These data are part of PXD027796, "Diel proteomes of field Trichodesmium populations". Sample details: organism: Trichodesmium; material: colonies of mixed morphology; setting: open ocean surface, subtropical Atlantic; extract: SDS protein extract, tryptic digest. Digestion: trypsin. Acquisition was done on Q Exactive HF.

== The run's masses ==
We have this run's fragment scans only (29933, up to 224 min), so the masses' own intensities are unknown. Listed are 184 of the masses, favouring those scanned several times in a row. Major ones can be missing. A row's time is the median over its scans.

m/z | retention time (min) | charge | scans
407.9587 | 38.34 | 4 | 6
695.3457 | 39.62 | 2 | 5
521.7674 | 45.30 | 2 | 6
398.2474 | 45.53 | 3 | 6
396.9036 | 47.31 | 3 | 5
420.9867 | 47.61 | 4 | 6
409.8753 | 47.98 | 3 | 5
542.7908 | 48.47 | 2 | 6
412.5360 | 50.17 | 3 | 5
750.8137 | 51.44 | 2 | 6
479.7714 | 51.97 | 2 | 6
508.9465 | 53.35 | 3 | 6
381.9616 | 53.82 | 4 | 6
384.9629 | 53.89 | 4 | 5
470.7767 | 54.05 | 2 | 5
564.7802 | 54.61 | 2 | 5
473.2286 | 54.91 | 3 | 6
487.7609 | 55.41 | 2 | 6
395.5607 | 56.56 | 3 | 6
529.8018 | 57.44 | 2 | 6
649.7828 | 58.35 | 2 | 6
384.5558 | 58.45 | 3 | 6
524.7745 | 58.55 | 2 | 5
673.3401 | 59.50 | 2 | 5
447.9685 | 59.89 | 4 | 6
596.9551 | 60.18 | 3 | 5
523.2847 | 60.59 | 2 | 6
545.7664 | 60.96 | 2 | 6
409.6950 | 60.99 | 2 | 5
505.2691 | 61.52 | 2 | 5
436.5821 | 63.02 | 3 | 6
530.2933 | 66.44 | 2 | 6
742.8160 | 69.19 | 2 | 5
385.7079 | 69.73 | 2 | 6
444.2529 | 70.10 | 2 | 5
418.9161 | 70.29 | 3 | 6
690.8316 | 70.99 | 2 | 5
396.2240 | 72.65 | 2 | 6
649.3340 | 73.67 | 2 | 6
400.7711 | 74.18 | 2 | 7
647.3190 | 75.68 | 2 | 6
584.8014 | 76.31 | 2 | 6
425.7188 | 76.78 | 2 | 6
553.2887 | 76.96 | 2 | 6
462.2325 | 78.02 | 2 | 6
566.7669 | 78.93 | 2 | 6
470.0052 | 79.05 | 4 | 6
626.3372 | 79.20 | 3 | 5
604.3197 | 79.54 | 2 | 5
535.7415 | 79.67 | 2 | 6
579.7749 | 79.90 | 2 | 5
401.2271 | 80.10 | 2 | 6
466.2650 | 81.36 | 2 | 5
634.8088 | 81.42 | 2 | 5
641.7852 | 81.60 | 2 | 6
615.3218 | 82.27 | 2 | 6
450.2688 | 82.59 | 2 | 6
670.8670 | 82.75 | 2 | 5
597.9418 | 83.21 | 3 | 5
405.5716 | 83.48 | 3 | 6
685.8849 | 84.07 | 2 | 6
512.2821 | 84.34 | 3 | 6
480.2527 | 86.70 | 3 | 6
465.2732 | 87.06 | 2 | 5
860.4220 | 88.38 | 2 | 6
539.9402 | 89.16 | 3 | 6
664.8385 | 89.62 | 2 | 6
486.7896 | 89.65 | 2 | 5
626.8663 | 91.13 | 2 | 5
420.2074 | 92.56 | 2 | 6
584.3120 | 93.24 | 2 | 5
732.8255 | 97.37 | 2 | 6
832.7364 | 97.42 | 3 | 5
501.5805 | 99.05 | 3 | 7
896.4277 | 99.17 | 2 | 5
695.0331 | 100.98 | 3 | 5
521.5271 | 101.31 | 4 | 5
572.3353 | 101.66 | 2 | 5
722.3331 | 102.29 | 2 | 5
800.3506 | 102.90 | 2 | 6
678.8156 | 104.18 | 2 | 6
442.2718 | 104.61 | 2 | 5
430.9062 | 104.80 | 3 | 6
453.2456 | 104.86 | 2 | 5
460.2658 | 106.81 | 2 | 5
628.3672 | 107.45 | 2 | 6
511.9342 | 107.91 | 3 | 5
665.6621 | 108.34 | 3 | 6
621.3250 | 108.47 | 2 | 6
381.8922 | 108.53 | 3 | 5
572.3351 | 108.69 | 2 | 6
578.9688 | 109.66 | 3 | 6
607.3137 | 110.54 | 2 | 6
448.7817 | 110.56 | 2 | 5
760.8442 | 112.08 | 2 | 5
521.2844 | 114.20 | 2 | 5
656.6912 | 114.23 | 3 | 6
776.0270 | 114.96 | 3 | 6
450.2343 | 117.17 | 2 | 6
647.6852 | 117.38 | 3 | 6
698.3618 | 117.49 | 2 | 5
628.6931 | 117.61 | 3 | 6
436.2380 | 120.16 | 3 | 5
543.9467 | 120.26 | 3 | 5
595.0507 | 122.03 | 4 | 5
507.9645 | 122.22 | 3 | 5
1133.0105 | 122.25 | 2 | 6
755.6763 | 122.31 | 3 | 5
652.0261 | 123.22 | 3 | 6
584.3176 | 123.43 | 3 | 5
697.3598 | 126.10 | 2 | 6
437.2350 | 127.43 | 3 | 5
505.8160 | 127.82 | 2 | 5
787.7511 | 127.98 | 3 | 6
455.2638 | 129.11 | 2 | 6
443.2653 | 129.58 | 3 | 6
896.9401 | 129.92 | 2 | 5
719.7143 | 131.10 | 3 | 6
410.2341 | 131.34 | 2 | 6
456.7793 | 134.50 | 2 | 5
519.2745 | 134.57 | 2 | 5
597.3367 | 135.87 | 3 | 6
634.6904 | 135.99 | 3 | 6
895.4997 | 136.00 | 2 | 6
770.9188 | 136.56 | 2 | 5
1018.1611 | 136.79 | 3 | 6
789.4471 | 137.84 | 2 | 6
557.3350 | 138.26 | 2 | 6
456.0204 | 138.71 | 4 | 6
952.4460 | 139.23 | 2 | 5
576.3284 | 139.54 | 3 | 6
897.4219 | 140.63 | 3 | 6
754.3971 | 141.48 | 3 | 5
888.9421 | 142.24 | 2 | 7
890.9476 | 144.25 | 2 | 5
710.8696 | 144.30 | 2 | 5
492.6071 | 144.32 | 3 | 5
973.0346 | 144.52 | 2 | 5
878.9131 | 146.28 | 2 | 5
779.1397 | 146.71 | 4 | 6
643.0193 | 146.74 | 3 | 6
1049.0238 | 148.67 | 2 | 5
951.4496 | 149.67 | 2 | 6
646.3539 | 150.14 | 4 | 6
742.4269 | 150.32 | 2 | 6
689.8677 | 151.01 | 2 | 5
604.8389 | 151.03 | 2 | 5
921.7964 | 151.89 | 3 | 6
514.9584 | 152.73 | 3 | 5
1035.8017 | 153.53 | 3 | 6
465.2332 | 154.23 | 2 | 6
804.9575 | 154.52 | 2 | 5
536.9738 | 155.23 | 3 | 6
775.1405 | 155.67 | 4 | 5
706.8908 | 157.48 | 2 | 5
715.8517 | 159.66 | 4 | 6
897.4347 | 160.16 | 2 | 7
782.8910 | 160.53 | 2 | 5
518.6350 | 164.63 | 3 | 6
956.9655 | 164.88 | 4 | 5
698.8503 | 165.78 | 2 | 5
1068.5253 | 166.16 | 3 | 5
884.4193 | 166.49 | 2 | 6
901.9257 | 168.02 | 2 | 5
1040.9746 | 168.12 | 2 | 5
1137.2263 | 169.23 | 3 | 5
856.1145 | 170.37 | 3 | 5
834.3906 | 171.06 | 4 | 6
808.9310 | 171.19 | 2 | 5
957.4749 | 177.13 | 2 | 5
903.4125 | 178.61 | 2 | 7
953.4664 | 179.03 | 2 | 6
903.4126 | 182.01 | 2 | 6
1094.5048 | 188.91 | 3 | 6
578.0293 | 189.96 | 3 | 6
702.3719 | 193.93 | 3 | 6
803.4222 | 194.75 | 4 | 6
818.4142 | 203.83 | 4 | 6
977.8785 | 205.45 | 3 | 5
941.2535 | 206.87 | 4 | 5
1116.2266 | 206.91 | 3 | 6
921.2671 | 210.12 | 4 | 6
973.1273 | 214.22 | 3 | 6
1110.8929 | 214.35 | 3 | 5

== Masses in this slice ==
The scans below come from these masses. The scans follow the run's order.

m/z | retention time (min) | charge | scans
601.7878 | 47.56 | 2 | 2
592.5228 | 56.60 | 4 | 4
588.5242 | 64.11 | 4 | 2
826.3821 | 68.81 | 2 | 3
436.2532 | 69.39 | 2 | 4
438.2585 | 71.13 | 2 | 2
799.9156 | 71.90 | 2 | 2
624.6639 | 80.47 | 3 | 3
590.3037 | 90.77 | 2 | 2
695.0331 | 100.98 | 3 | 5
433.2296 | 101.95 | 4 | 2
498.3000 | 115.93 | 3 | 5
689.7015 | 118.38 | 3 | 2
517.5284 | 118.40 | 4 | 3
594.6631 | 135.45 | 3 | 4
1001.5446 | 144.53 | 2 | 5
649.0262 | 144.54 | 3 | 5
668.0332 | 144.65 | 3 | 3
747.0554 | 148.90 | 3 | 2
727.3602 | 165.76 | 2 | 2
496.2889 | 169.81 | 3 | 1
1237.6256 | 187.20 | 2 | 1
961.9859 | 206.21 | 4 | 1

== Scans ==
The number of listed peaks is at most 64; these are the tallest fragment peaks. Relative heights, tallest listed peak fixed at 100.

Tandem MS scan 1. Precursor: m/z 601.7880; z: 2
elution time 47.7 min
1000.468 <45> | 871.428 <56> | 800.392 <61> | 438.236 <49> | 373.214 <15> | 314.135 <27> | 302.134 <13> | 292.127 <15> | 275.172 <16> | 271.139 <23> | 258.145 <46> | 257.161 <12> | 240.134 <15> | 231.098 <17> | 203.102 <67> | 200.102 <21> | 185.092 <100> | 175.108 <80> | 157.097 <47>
Assigned peaks: 185.092 -> b2-H2O; 175.108 -> a2; 203.102 -> b2; 800.392 -> y6; 871.428 -> y7; 438.236 -> y3; 258.145 -> y2-NH3; 1000.468 -> y8; 314.135 -> b3-H2O; 271.139 -> int. AAQ; 200.102 -> int. AQ; 231.098 -> int. TE; 275.172 -> y2; 292.127 -> int. QY; 302.134 -> int. TEA; 257.161 -> y2-H2O
Proposed sequence: TTEAAQYYQK
Certainty: confident
Other candidates: none found

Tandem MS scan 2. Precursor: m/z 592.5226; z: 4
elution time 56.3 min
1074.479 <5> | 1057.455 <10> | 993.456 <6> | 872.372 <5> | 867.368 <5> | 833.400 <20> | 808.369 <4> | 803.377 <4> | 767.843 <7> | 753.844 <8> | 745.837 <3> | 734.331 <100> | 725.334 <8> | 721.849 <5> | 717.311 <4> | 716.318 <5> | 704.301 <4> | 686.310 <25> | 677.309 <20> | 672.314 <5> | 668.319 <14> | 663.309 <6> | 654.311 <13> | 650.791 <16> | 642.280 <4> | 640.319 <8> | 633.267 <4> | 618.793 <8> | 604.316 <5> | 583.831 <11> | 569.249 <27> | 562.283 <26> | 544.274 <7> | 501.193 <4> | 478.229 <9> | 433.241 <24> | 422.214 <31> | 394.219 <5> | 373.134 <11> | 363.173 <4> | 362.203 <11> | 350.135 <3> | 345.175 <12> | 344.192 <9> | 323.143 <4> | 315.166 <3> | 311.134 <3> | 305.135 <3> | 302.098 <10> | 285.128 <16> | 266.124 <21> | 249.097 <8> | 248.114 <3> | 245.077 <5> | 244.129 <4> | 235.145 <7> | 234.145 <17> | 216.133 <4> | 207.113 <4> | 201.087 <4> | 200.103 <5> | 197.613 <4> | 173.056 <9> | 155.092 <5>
Assigned peaks: 734.331 -> y7; 422.214 -> b4; 569.249 -> b5; 562.283 -> y5; 686.310 -> b13²⁺; 433.241 -> y4; 266.124 -> b2; 677.309 -> y6; 833.400 -> y8; 234.145 -> y2; 285.128 -> b5²⁺; 650.791 -> b12²⁺; 668.319 -> b6; 345.175 -> y3-NH3; 373.134 -> int. GDEA; 362.203 -> y3; 1057.455 -> b10; 302.098 -> int. GDE; 344.192 -> y3-H2O; 478.229 -> int. KDAY; 173.056 -> int. GD; 249.097 -> b2-NH3; 725.334 -> b7; 640.319 -> a6; 767.843 -> b14²⁺; 544.274 -> y5-H2O; 993.456 -> b10-CH4SO; 872.372 -> b8; 245.077 -> int. DE; 604.316 -> b6-CH4SO; 394.219 -> a4; 716.318 -> y7-H2O; 200.103 -> int. AQ; 808.369 -> b15-H2O²⁺; 363.173 -> b7²⁺; 323.143 -> b3; 201.087 -> int. EA; 244.129 -> int. KD; 642.280 -> b12-NH3²⁺; 717.311 -> y7-NH3; 216.133 -> y2-H2O; 315.166 -> int. KDA; 350.135 -> int. DAY; 248.114 -> b2-H2O; 305.135 -> b3-H2O
Proposed sequence: HQGVM(ox)VGM(ox)GQKDAYVGDEAQSK
Certainty: confident
Other candidates: none found

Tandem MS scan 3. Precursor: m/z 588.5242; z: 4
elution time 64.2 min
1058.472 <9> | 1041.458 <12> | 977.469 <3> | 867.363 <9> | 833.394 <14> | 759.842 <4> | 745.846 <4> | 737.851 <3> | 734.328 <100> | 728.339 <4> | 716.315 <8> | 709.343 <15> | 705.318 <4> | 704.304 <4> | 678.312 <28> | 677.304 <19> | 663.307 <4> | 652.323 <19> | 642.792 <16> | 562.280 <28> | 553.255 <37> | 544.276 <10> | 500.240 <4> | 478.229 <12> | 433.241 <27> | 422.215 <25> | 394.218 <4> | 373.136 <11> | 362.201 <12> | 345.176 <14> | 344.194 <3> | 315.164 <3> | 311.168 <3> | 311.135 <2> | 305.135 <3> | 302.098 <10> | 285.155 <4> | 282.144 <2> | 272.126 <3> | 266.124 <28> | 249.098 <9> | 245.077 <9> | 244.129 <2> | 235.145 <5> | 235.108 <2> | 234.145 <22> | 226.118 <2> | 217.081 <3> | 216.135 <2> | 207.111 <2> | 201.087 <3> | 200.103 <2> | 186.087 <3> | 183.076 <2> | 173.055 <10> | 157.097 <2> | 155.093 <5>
Compared with scan 2, this peptide measures about 15.99 Da lighter. Shared peaks include scan 2's b4, y2, y3, y4, y5, y6, y7 and y8. Shifted by that mass, divided by the ion's charge: that scan's b5 to 553.255, b6 to 652.323, b7 to 709.343, b10 to 1041.458, b12²⁺ to 642.792.
Assigned peaks: 734.328 -> y7; 553.255 -> b5; 266.124 -> b2; 562.280 -> y5; 678.312 -> b13²⁺; 433.241 -> y4; 422.215 -> b4; 234.145 -> y2; 652.323 -> b6; 677.304 -> y6; 642.792 -> b12²⁺; 709.343 -> b7; 833.394 -> y8; 345.176 -> y3-NH3; 1041.458 -> b10; 478.229 -> int. KDAY; 362.201 -> y3; 373.136 -> int. GDEA; 173.055 -> int. GD; 302.098 -> int. GDE; 544.276 -> y5-H2O; 249.098 -> b2-NH3; 245.077 -> int. DE; 716.315 -> y7-H2O; 759.842 -> b14²⁺; 394.218 -> a4; 285.155 -> int. QGV; 315.164 -> int. KDA; 201.087 -> int. EA; 217.081 -> int. DE-CO; 305.135 -> b3-H2O; 186.087 -> int. QG; 272.126 -> int. VGD; 344.194 -> y3-H2O; 183.076 -> int. EA-H2O; 235.108 -> int. AY; 244.129 -> int. KD; 207.111 -> int. AY-CO; 216.135 -> y2-H2O; 200.103 -> int. AQ; 157.097 -> int. GV
Proposed sequence: HQGVMVGM(ox)GQKDAYVGDEAQSK
Certainty: probable
Other candidates: HQGVMVGMGQKDSYVGDEAQSK - unlikely

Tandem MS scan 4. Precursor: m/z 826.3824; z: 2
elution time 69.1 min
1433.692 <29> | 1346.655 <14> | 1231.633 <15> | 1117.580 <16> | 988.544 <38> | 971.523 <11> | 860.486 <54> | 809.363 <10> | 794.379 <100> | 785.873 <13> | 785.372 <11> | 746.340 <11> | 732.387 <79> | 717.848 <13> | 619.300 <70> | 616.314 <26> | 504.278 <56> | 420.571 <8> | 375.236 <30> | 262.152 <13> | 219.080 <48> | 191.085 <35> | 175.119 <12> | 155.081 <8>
Assigned peaks: 794.379 -> precursor-CH4SO²⁺; 732.387 -> y6; 619.300 -> y5; 504.278 -> y4; 860.486 -> y7; 219.080 -> b2; 988.544 -> y8; 191.085 -> a2; 375.236 -> y3; 1433.692 -> y12; 616.314 -> y10²⁺; 1117.580 -> y9; 1231.633 -> y10; 1346.655 -> y11; 262.152 -> y2; 175.119 -> y1; 971.523 -> y8-NH3; 155.081 -> b2-CH4SO
Proposed sequence: M(ox)ASDNEQKLDELSR
Certainty: confident
Other candidates: none found

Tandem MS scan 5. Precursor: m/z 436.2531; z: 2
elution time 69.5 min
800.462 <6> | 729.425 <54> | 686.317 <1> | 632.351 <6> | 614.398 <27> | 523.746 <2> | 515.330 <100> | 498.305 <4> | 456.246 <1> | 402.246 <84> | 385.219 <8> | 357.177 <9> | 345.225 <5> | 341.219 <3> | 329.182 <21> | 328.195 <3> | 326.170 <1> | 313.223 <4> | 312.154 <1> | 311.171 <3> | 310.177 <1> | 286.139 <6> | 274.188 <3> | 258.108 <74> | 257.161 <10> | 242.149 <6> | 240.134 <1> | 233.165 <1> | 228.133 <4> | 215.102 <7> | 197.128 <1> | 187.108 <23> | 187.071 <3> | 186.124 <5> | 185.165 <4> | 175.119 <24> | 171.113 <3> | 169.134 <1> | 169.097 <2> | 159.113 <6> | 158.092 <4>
Assigned peaks: 515.330 -> y5; 402.246 -> y4; 258.108 -> b3; 729.425 -> y7; 614.398 -> y6; 175.119 -> y1; 187.108 -> int. DV-CO; 329.182 -> a4; 257.161 -> y2-NH3; 357.177 -> b4; 385.219 -> y4-NH3; 215.102 -> int. DV; 800.462 -> y8; 286.139 -> int. ADV; 242.149 -> int. IGA; 345.225 -> y3; 228.133 -> int. GAV; 158.092 -> y1-NH3; 498.305 -> y5-NH3; 274.188 -> y2; 187.071 -> int. AD; 171.113 -> int. IG; 328.195 -> y3-NH3; 341.219 -> int. VIGA
Proposed sequence: AADVIGAVR
Certainty: confident
Other candidates: none found

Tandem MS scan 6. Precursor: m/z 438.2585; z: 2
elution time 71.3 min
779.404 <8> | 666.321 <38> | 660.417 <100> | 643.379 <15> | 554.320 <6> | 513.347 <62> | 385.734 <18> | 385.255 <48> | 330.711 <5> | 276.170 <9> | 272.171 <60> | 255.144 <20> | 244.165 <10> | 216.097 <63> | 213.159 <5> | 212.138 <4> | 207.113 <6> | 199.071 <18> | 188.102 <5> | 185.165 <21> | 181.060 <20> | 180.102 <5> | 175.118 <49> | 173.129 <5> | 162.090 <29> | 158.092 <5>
Assigned peaks: 660.417 -> y5; 216.097 -> b2; 513.347 -> y4; 272.171 -> y2; 175.118 -> y1; 385.255 -> y3; 255.144 -> y2-NH3; 199.071 -> b2-NH3; 276.170 -> int. FK; 330.711 -> y5²⁺; 188.102 -> a2; 158.092 -> y1-NH3
Proposed sequence: SQFKLPR
Certainty: confident
Other candidates: none found

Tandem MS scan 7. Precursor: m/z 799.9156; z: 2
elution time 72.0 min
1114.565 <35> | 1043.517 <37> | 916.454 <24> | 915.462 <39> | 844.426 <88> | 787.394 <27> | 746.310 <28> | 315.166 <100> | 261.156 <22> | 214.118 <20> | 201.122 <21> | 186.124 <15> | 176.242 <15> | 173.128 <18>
Assigned peaks: 315.166 -> b3; 915.462 -> y7; 1043.517 -> y8; 787.394 -> y6; 201.122 -> b2; 173.128 -> a2
Proposed sequence: SLNLQQQQQQQQK
Certainty: probable
Other candidates: none found

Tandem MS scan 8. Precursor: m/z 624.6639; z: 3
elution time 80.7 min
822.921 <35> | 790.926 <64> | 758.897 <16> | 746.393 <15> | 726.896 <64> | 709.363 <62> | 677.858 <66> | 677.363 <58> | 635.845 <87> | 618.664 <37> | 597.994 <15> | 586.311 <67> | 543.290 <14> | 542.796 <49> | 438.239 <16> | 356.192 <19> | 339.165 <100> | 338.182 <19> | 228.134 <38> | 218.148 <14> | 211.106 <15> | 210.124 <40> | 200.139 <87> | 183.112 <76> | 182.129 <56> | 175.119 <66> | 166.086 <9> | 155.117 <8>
Assigned peaks: 339.165 -> b3-NH3; 200.139 -> a2; 635.845 -> y13²⁺; 586.311 -> y12²⁺; 175.119 -> y1; 726.896 -> y15-CH4SO²⁺; 790.926 -> y16-CH4SO²⁺; 709.363 -> y14²⁺; 677.363 -> y14-CH4SO²⁺; 542.796 -> y11²⁺; 210.124 -> b2-H2O; 228.134 -> b2; 618.664 -> precursor-H2O³⁺; 822.921 -> y16²⁺; 338.182 -> b3-H2O; 356.192 -> b3; 758.897 -> y15²⁺; 211.106 -> b2-NH3
Proposed sequence: QVQVM(ox)VSGPGAGRETAIR
Certainty: probable
Other candidates: none found

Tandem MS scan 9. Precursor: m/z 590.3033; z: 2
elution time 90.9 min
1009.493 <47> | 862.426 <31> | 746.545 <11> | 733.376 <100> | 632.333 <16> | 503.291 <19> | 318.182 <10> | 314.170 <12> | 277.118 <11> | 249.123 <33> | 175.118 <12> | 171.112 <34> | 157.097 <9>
Assigned peaks: 1009.493 -> y8; 171.112 -> b2; 862.426 -> y7; 175.118 -> y1; 318.182 -> b3
Proposed sequence: AVFQTSELER
Certainty: likely
Other candidates: none found

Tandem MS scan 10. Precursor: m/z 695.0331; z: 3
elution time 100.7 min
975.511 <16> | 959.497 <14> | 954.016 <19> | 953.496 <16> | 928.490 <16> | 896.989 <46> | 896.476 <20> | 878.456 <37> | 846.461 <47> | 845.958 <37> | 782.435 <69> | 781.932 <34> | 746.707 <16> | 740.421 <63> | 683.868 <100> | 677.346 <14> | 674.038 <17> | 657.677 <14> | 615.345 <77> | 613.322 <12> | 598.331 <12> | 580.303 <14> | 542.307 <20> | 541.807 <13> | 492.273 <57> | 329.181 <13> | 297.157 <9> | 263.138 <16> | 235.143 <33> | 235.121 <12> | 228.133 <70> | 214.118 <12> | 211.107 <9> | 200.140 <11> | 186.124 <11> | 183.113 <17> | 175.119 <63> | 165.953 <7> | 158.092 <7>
Assigned peaks: 683.868 -> y11²⁺; 228.133 -> b2; 740.421 -> y12²⁺; 175.119 -> y1; 492.273 -> y8²⁺; 928.490 -> y15²⁺; 541.807 -> y9²⁺; 329.181 -> b3; 598.331 -> y5-NH3; 214.118 -> int. NV; 200.140 -> a2; 186.124 -> int. NV-CO; 211.107 -> b2-NH3; 158.092 -> y1-NH3
Proposed sequence: LNTQM(ox)IHFVPRDNVVQR
Certainty: confident
Other candidates: none found

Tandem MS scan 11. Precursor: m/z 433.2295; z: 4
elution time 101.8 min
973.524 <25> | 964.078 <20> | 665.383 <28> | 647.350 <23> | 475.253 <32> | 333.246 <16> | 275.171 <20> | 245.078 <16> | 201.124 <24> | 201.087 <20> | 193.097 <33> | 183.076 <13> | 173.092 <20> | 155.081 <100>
Assigned peaks: 475.253 -> y5; 665.383 -> y12²⁺; 973.524 -> y9; 201.124 -> y2-NH3; 275.171 -> y3; 201.087 -> b2; 173.092 -> a2; 245.078 -> int. ED; 183.076 -> b2-H2O
Proposed sequence: EAAEDIKKQLEEAGAK
Certainty: probable
Other candidates: none found

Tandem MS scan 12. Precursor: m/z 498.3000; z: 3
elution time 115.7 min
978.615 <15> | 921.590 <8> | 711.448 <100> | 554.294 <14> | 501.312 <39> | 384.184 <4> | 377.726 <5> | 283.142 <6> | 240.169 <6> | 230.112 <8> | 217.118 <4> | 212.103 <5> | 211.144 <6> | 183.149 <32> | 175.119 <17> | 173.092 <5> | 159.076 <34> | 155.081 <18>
Assigned peaks: 711.448 -> y6; 501.312 -> y4; 159.076 -> b2; 183.149 -> int. PI-CO; 155.081 -> int. GP; 175.119 -> y1; 554.294 -> b7-H2O; 921.590 -> y8; 230.112 -> b3; 211.144 -> int. PI; 173.092 -> int. AT; 212.103 -> b3-H2O; 384.184 -> b5-H2O
Proposed sequence: TGATAIGPIPLPTKR
Certainty: confident
Other candidates: none found

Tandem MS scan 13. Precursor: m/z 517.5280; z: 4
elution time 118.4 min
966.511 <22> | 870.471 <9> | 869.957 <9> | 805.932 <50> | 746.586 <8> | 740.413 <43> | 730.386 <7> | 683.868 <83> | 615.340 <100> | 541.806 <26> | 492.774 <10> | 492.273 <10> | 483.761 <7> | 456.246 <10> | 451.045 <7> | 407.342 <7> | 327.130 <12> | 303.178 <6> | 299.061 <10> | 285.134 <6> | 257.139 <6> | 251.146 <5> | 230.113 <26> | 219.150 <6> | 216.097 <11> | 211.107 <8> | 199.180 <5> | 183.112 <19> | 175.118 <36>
Against scan 10, the neutral mass is about 15.99 Da lighter. The peaks in common include scan 10's y1, y8²⁺, y9²⁺, y11²⁺ and y12²⁺.
Assigned peaks: 615.340 -> y10²⁺; 683.868 -> y11²⁺; 805.932 -> y13²⁺; 740.413 -> y12²⁺; 175.118 -> y1; 230.113 -> int. TQ; 541.806 -> y9²⁺; 966.511 -> y8-NH3; 216.097 -> int. NT; 492.774 -> y8²⁺ isotope; 456.246 -> y11³⁺; 492.273 -> y8²⁺; 869.957 -> y14²⁺; 211.107 -> b2-NH3; 730.386 -> y6; 483.761 -> y8-NH3²⁺; 303.178 -> y2; 257.139 -> int. HF-CO; 285.134 -> int. HF
Proposed sequence: LNTQMIHFVPRDNVVQR
Certainty: confident
Other candidates: none found

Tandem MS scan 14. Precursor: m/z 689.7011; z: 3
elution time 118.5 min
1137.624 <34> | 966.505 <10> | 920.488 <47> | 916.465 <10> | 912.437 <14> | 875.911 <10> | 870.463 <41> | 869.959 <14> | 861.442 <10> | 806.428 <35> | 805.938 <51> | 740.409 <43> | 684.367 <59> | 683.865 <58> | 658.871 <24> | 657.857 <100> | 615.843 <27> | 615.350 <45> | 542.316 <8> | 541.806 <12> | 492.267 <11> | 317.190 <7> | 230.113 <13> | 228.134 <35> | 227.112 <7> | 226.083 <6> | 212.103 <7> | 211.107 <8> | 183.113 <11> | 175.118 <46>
Same neutral mass as scan 13, at another charge and at about the same time. The peaks in common include scan 13's y1, y8²⁺, y9²⁺, y11²⁺, y12²⁺, y13²⁺ and y14²⁺.
Assigned peaks: 684.367 -> y11²⁺ isotope; 683.865 -> y11²⁺; 805.938 -> y13²⁺; 920.488 -> y15²⁺; 175.118 -> y1; 615.350 -> y5; 740.409 -> y12²⁺; 228.134 -> b2; 869.959 -> y14²⁺; 230.113 -> int. TQ; 541.806 -> y9²⁺; 492.267 -> y8²⁺; 861.442 -> y14-NH3²⁺; 966.505 -> y8-NH3; 211.107 -> b2-NH3; 212.103 -> int. TQ-H2O
Proposed sequence: LNTQMIHFVPRDNVVQR
Certainty: confident
Other candidates: none found

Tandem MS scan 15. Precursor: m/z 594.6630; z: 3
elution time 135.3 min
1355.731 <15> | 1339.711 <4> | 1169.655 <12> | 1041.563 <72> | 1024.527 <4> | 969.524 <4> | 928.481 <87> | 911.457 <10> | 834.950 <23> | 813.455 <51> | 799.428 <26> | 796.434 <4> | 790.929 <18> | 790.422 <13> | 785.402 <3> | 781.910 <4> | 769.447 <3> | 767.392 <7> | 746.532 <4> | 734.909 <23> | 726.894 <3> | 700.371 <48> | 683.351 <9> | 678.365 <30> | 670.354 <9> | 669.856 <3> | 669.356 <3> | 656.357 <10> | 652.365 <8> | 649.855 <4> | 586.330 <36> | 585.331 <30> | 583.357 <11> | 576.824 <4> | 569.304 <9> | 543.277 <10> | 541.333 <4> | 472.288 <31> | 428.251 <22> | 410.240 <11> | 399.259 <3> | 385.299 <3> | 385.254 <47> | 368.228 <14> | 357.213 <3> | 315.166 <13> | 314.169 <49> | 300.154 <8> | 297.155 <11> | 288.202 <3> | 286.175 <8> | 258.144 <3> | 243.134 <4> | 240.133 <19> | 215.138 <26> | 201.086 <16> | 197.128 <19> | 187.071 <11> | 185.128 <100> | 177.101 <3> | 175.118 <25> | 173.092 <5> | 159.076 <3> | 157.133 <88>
Assigned peaks: no assignments
Proposed sequence: not identified

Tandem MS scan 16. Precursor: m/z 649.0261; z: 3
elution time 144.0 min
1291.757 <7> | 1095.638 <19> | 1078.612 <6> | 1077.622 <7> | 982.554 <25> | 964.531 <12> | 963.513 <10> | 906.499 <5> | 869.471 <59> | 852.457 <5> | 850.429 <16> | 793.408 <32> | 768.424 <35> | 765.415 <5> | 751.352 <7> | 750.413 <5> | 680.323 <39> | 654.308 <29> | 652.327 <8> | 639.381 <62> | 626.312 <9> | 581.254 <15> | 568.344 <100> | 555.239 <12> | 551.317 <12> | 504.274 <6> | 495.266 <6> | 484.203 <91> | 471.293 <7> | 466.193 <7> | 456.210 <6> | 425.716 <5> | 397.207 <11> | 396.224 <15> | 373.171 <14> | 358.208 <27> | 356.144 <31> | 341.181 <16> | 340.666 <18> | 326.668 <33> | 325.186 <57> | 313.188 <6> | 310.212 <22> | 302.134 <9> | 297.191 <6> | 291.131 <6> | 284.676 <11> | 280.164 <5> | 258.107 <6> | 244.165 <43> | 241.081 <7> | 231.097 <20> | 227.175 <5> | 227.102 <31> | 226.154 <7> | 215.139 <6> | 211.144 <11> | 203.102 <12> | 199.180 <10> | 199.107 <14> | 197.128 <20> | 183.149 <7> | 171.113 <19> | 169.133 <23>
Assigned peaks: 568.344 -> y5; 484.203 -> int. PEEQ; 639.381 -> y6; 869.471 -> y8; 325.186 -> int. QPV; 244.165 -> y2; 680.323 -> int. PEEQPV; 768.424 -> y7; 356.144 -> int. PEE; 227.102 -> int. PE; 654.308 -> b6; 358.208 -> y3; 982.554 -> y9; 169.133 -> int. PV-CO; 310.212 -> int. PVL; 197.128 -> int. PV; 231.097 -> int. TE; 171.113 -> b2; 1095.638 -> y10; 850.429 -> b8; 341.181 -> y3-NH3; 396.224 -> int. APLN; 581.254 -> int. PEEQP; 199.107 -> int. PE-CO; 551.317 -> y5-NH3; 203.102 -> int. TE-CO; 211.144 -> int. PL; 284.676 -> y5²⁺; 397.207 -> b4; 963.513 -> b9; 199.180 -> int. LL-CO; 626.312 -> a6; 302.134 -> int. TEA; 183.149 -> int. PL-CO; 226.154 -> y2-H2O; 471.293 -> y4; 1291.757 -> y12; 1077.622 -> y10-H2O; 258.107 -> int. EQ; 1078.612 -> y10-NH3; 215.139 -> int. LT; 227.175 -> int. LL; 750.413 -> y7-H2O
Proposed sequence: VAPEEQPVLLTEAPLNPK
Certainty: confident
Other candidates: none found

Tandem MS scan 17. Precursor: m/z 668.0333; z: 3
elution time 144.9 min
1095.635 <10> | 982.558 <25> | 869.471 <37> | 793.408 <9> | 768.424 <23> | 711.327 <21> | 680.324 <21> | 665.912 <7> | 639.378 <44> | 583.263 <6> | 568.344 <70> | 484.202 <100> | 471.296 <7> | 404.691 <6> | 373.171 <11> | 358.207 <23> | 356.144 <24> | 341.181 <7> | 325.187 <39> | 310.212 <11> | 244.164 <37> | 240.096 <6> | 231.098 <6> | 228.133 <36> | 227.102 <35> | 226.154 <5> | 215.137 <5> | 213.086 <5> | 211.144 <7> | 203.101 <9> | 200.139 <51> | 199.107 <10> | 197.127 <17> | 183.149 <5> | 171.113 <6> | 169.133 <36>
Relative to scan 16, this peptide measures about 57.02 Da heavier. The peaks in common include scan 16's y3, y4, y5, y6, y7, y8, y9 and y10. Moved by the same mass: scan 16's b2 to 228.133, b6 to 711.327.
Assigned peaks: 484.202 -> int. PEEQ; 568.344 -> y5; 200.139 -> a2; 639.378 -> y6; 325.187 -> b3; 244.164 -> y2; 869.471 -> y8; 228.133 -> b2; 169.133 -> int. PV-CO; 227.102 -> int. PE; 982.558 -> y9; 356.144 -> int. PEE; 768.424 -> y7; 358.207 -> y3; 680.324 -> int. PEEQPV; 711.327 -> b6; 197.127 -> int. PV; 310.212 -> int. PVL; 199.107 -> int. PE-CO; 1095.635 -> y10; 203.101 -> int. TE-CO; 341.181 -> y3-NH3; 471.296 -> y4; 211.144 -> int. PL; 231.098 -> int. TE; 583.263 -> b5; 226.154 -> y2-H2O; 183.149 -> int. PL-CO; 213.086 -> int. TE-H2O; 215.137 -> int. LT
Proposed sequence: (cam)-VAPEEQPVLLTEAPLNPK
Certainty: likely
Other candidates: none found

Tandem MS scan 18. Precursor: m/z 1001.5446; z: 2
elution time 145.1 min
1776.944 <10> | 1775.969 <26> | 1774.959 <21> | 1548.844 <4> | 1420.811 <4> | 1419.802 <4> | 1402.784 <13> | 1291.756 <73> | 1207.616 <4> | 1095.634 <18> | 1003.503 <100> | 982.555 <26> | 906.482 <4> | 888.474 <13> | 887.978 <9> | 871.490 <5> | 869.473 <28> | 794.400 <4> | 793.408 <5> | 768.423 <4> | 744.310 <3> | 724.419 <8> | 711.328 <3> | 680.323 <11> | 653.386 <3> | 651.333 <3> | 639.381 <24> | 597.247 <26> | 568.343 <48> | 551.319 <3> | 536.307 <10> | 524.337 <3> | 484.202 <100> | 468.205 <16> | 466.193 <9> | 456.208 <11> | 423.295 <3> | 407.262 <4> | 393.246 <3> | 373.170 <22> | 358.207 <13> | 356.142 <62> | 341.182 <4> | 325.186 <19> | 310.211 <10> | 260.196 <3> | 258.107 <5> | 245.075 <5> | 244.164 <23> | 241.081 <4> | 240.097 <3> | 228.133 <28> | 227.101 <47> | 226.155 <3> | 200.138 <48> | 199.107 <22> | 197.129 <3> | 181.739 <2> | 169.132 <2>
Against scan 16, the neutral mass is about 57.02 Da heavier. Shared peaks include that scan's y3, y5, y6, y7, y8, y9, y10 and y12. Moved by the same mass: that scan's b2 to 228.133, b6 to 711.328.
Assigned peaks: 1003.503 -> b9-NH3; 484.202 -> int. PEEQ; 1291.756 -> y12; 356.142 -> int. PEE; 200.138 -> a2; 568.343 -> y5; 227.101 -> int. PE; 228.133 -> b2; 869.473 -> y8; 982.555 -> y9; 1775.969 -> y16 isotope; 639.381 -> y6; 244.164 -> y2; 199.107 -> int. PE-CO; 1774.959 -> y16; 325.186 -> b3; 1095.634 -> y10; 888.474 -> y16²⁺ isotope; 1402.784 -> y13-NH3; 358.207 -> y3; 680.323 -> int. PEEQPV; 310.211 -> int. PVL; 887.978 -> y16²⁺; 258.107 -> int. EQ; 1548.844 -> y14; 341.182 -> y3-NH3; 1420.811 -> y13 isotope; 1419.802 -> y13; 768.423 -> y7; 551.319 -> y5-NH3; 240.097 -> int. EQ-H2O; 197.129 -> int. PV; 423.295 -> int. PVLL; 653.386 -> int. PVLLTE; 711.328 -> b6; 226.155 -> y2-H2O; 169.132 -> int. PV-CO
Proposed sequence: (cam)-VAPEEQPVLLTEAPLNPK
Certainty: likely
Other candidates: none found

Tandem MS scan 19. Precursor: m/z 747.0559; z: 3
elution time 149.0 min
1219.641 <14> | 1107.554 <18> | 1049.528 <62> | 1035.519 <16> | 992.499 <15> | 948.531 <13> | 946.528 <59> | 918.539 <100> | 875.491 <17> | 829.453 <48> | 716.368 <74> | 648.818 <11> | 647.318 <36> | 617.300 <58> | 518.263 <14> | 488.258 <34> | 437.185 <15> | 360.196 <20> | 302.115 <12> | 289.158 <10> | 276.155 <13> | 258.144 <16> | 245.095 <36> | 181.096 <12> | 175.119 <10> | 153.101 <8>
Assigned peaks: 918.539 -> a8; 716.368 -> y7; 1049.528 -> y10; 946.528 -> b8; 617.300 -> y6; 829.453 -> y8; 647.318 -> y12²⁺; 245.095 -> int. PM(ox); 488.258 -> y5; 360.196 -> y4; 875.491 -> b7; 992.499 -> y9; 302.115 -> int. PM(ox)G; 289.158 -> y3; 175.119 -> y1
Proposed sequence: LRLLYESAPM(ox)GYLVEQAGGR
Certainty: confident
Other candidates: none found

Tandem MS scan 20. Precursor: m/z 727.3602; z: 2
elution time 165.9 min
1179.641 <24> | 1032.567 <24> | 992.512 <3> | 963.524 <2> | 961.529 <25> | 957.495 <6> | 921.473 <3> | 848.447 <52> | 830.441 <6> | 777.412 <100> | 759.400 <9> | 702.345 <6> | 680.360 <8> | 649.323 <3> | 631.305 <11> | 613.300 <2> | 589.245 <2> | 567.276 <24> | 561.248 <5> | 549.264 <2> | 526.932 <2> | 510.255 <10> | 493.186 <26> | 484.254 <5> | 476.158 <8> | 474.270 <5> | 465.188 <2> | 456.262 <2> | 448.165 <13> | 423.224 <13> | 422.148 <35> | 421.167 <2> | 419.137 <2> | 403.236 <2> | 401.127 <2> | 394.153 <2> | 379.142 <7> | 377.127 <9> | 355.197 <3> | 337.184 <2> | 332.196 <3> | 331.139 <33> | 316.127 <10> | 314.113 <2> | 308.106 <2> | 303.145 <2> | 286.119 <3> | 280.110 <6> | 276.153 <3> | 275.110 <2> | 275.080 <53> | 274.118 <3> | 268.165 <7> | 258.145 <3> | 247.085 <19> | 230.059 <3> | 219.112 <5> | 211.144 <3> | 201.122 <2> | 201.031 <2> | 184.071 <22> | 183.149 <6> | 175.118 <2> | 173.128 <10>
Assigned peaks: no assignments
Proposed sequence: no reliable match

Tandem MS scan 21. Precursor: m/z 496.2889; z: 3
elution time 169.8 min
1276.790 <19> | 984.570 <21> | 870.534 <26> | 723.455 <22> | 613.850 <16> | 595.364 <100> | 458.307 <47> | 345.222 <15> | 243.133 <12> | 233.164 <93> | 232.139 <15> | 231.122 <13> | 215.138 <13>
Assigned peaks: 595.364 -> y5; 233.164 -> a2; 458.307 -> y4; 870.534 -> y7; 723.455 -> y6; 984.570 -> y8; 613.850 -> y10²⁺; 232.139 -> y2; 345.222 -> y3; 215.138 -> int. IE-CO; 243.133 -> int. IE
Proposed sequence: FIELNFKHLLGR
Certainty: confident
Other candidates: none found

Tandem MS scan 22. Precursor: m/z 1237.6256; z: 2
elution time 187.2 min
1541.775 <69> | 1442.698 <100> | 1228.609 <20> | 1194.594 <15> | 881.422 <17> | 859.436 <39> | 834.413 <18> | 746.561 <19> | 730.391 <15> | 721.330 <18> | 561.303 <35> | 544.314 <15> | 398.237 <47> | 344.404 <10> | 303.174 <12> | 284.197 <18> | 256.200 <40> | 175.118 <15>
Assigned peaks: 1442.698 -> y15; 1541.775 -> y16; 398.237 -> b3; 256.200 -> a2; 859.436 -> y8; 561.303 -> b4; 1228.609 -> precursor-H2O²⁺; 721.330 -> b5; 834.413 -> b6; 284.197 -> b2; 544.314 -> y6; 175.118 -> y1; 730.391 -> y7; 303.174 -> y3
Proposed sequence: (cam)-LINYC(cam)LVVGGTGPVDEWGIAGAR
Certainty: likely
Other candidates: none found

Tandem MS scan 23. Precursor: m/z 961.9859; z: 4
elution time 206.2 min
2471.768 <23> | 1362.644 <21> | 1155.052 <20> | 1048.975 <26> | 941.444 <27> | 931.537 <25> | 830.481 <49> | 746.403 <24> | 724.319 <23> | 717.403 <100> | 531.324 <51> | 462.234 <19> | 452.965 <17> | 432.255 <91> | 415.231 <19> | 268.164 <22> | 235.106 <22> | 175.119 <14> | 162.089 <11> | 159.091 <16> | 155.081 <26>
Assigned peaks: 717.403 -> y6; 432.255 -> y4; 531.324 -> y5; 830.481 -> y7; 941.444 -> y16²⁺; 155.081 -> int. PG; 1048.975 -> y18²⁺; 931.537 -> y8; 724.319 -> b6; 235.106 -> b2; 268.164 -> int. PGL; 1155.052 -> y20²⁺; 462.234 -> b4; 415.231 -> y4-NH3; 159.091 -> imm(W); 175.119 -> y1
Proposed sequence: YAINDFIAITPGLFVITNPNHDEDNETLWVGSLR
Certainty: probable
Other candidates: none found

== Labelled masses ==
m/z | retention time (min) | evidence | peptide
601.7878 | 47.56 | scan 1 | TTEAAQYYQK
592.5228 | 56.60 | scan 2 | HQGVM(ox)VGM(ox)GQKDAYVGDEAQSK
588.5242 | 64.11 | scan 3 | HQGVMVGM(ox)GQKDAYVGDEAQSK
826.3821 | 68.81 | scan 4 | M(ox)ASDNEQKLDELSR
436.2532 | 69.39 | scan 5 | AADVIGAVR
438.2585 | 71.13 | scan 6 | SQFKLPR
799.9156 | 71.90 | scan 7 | SLNLQQQQQQQQK
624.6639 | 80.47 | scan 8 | QVQVM(ox)VSGPGAGRETAIR
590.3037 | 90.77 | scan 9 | AVFQTSELER (uncertain)
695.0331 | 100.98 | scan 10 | LNTQM(ox)IHFVPRDNVVQR
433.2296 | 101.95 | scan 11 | EAAEDIKKQLEEAGAK
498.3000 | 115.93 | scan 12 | TGATAIGPIPLPTKR
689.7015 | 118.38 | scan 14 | LNTQMIHFVPRDNVVQR
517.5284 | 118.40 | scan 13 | LNTQMIHFVPRDNVVQR
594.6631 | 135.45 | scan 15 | unknown
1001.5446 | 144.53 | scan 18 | (cam)-VAPEEQPVLLTEAPLNPK (uncertain)
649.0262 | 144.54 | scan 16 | VAPEEQPVLLTEAPLNPK
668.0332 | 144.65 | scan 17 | (cam)-VAPEEQPVLLTEAPLNPK (uncertain)
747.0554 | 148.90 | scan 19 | LRLLYESAPM(ox)GYLVEQAGGR
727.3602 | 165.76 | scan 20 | unknown
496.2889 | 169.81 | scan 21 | FIELNFKHLLGR
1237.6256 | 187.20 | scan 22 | (cam)-LINYC(cam)LVVGGTGPVDEWGIAGAR (uncertain)
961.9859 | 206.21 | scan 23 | YAINDFIAITPGLFVITNPNHDEDNETLWVGSLR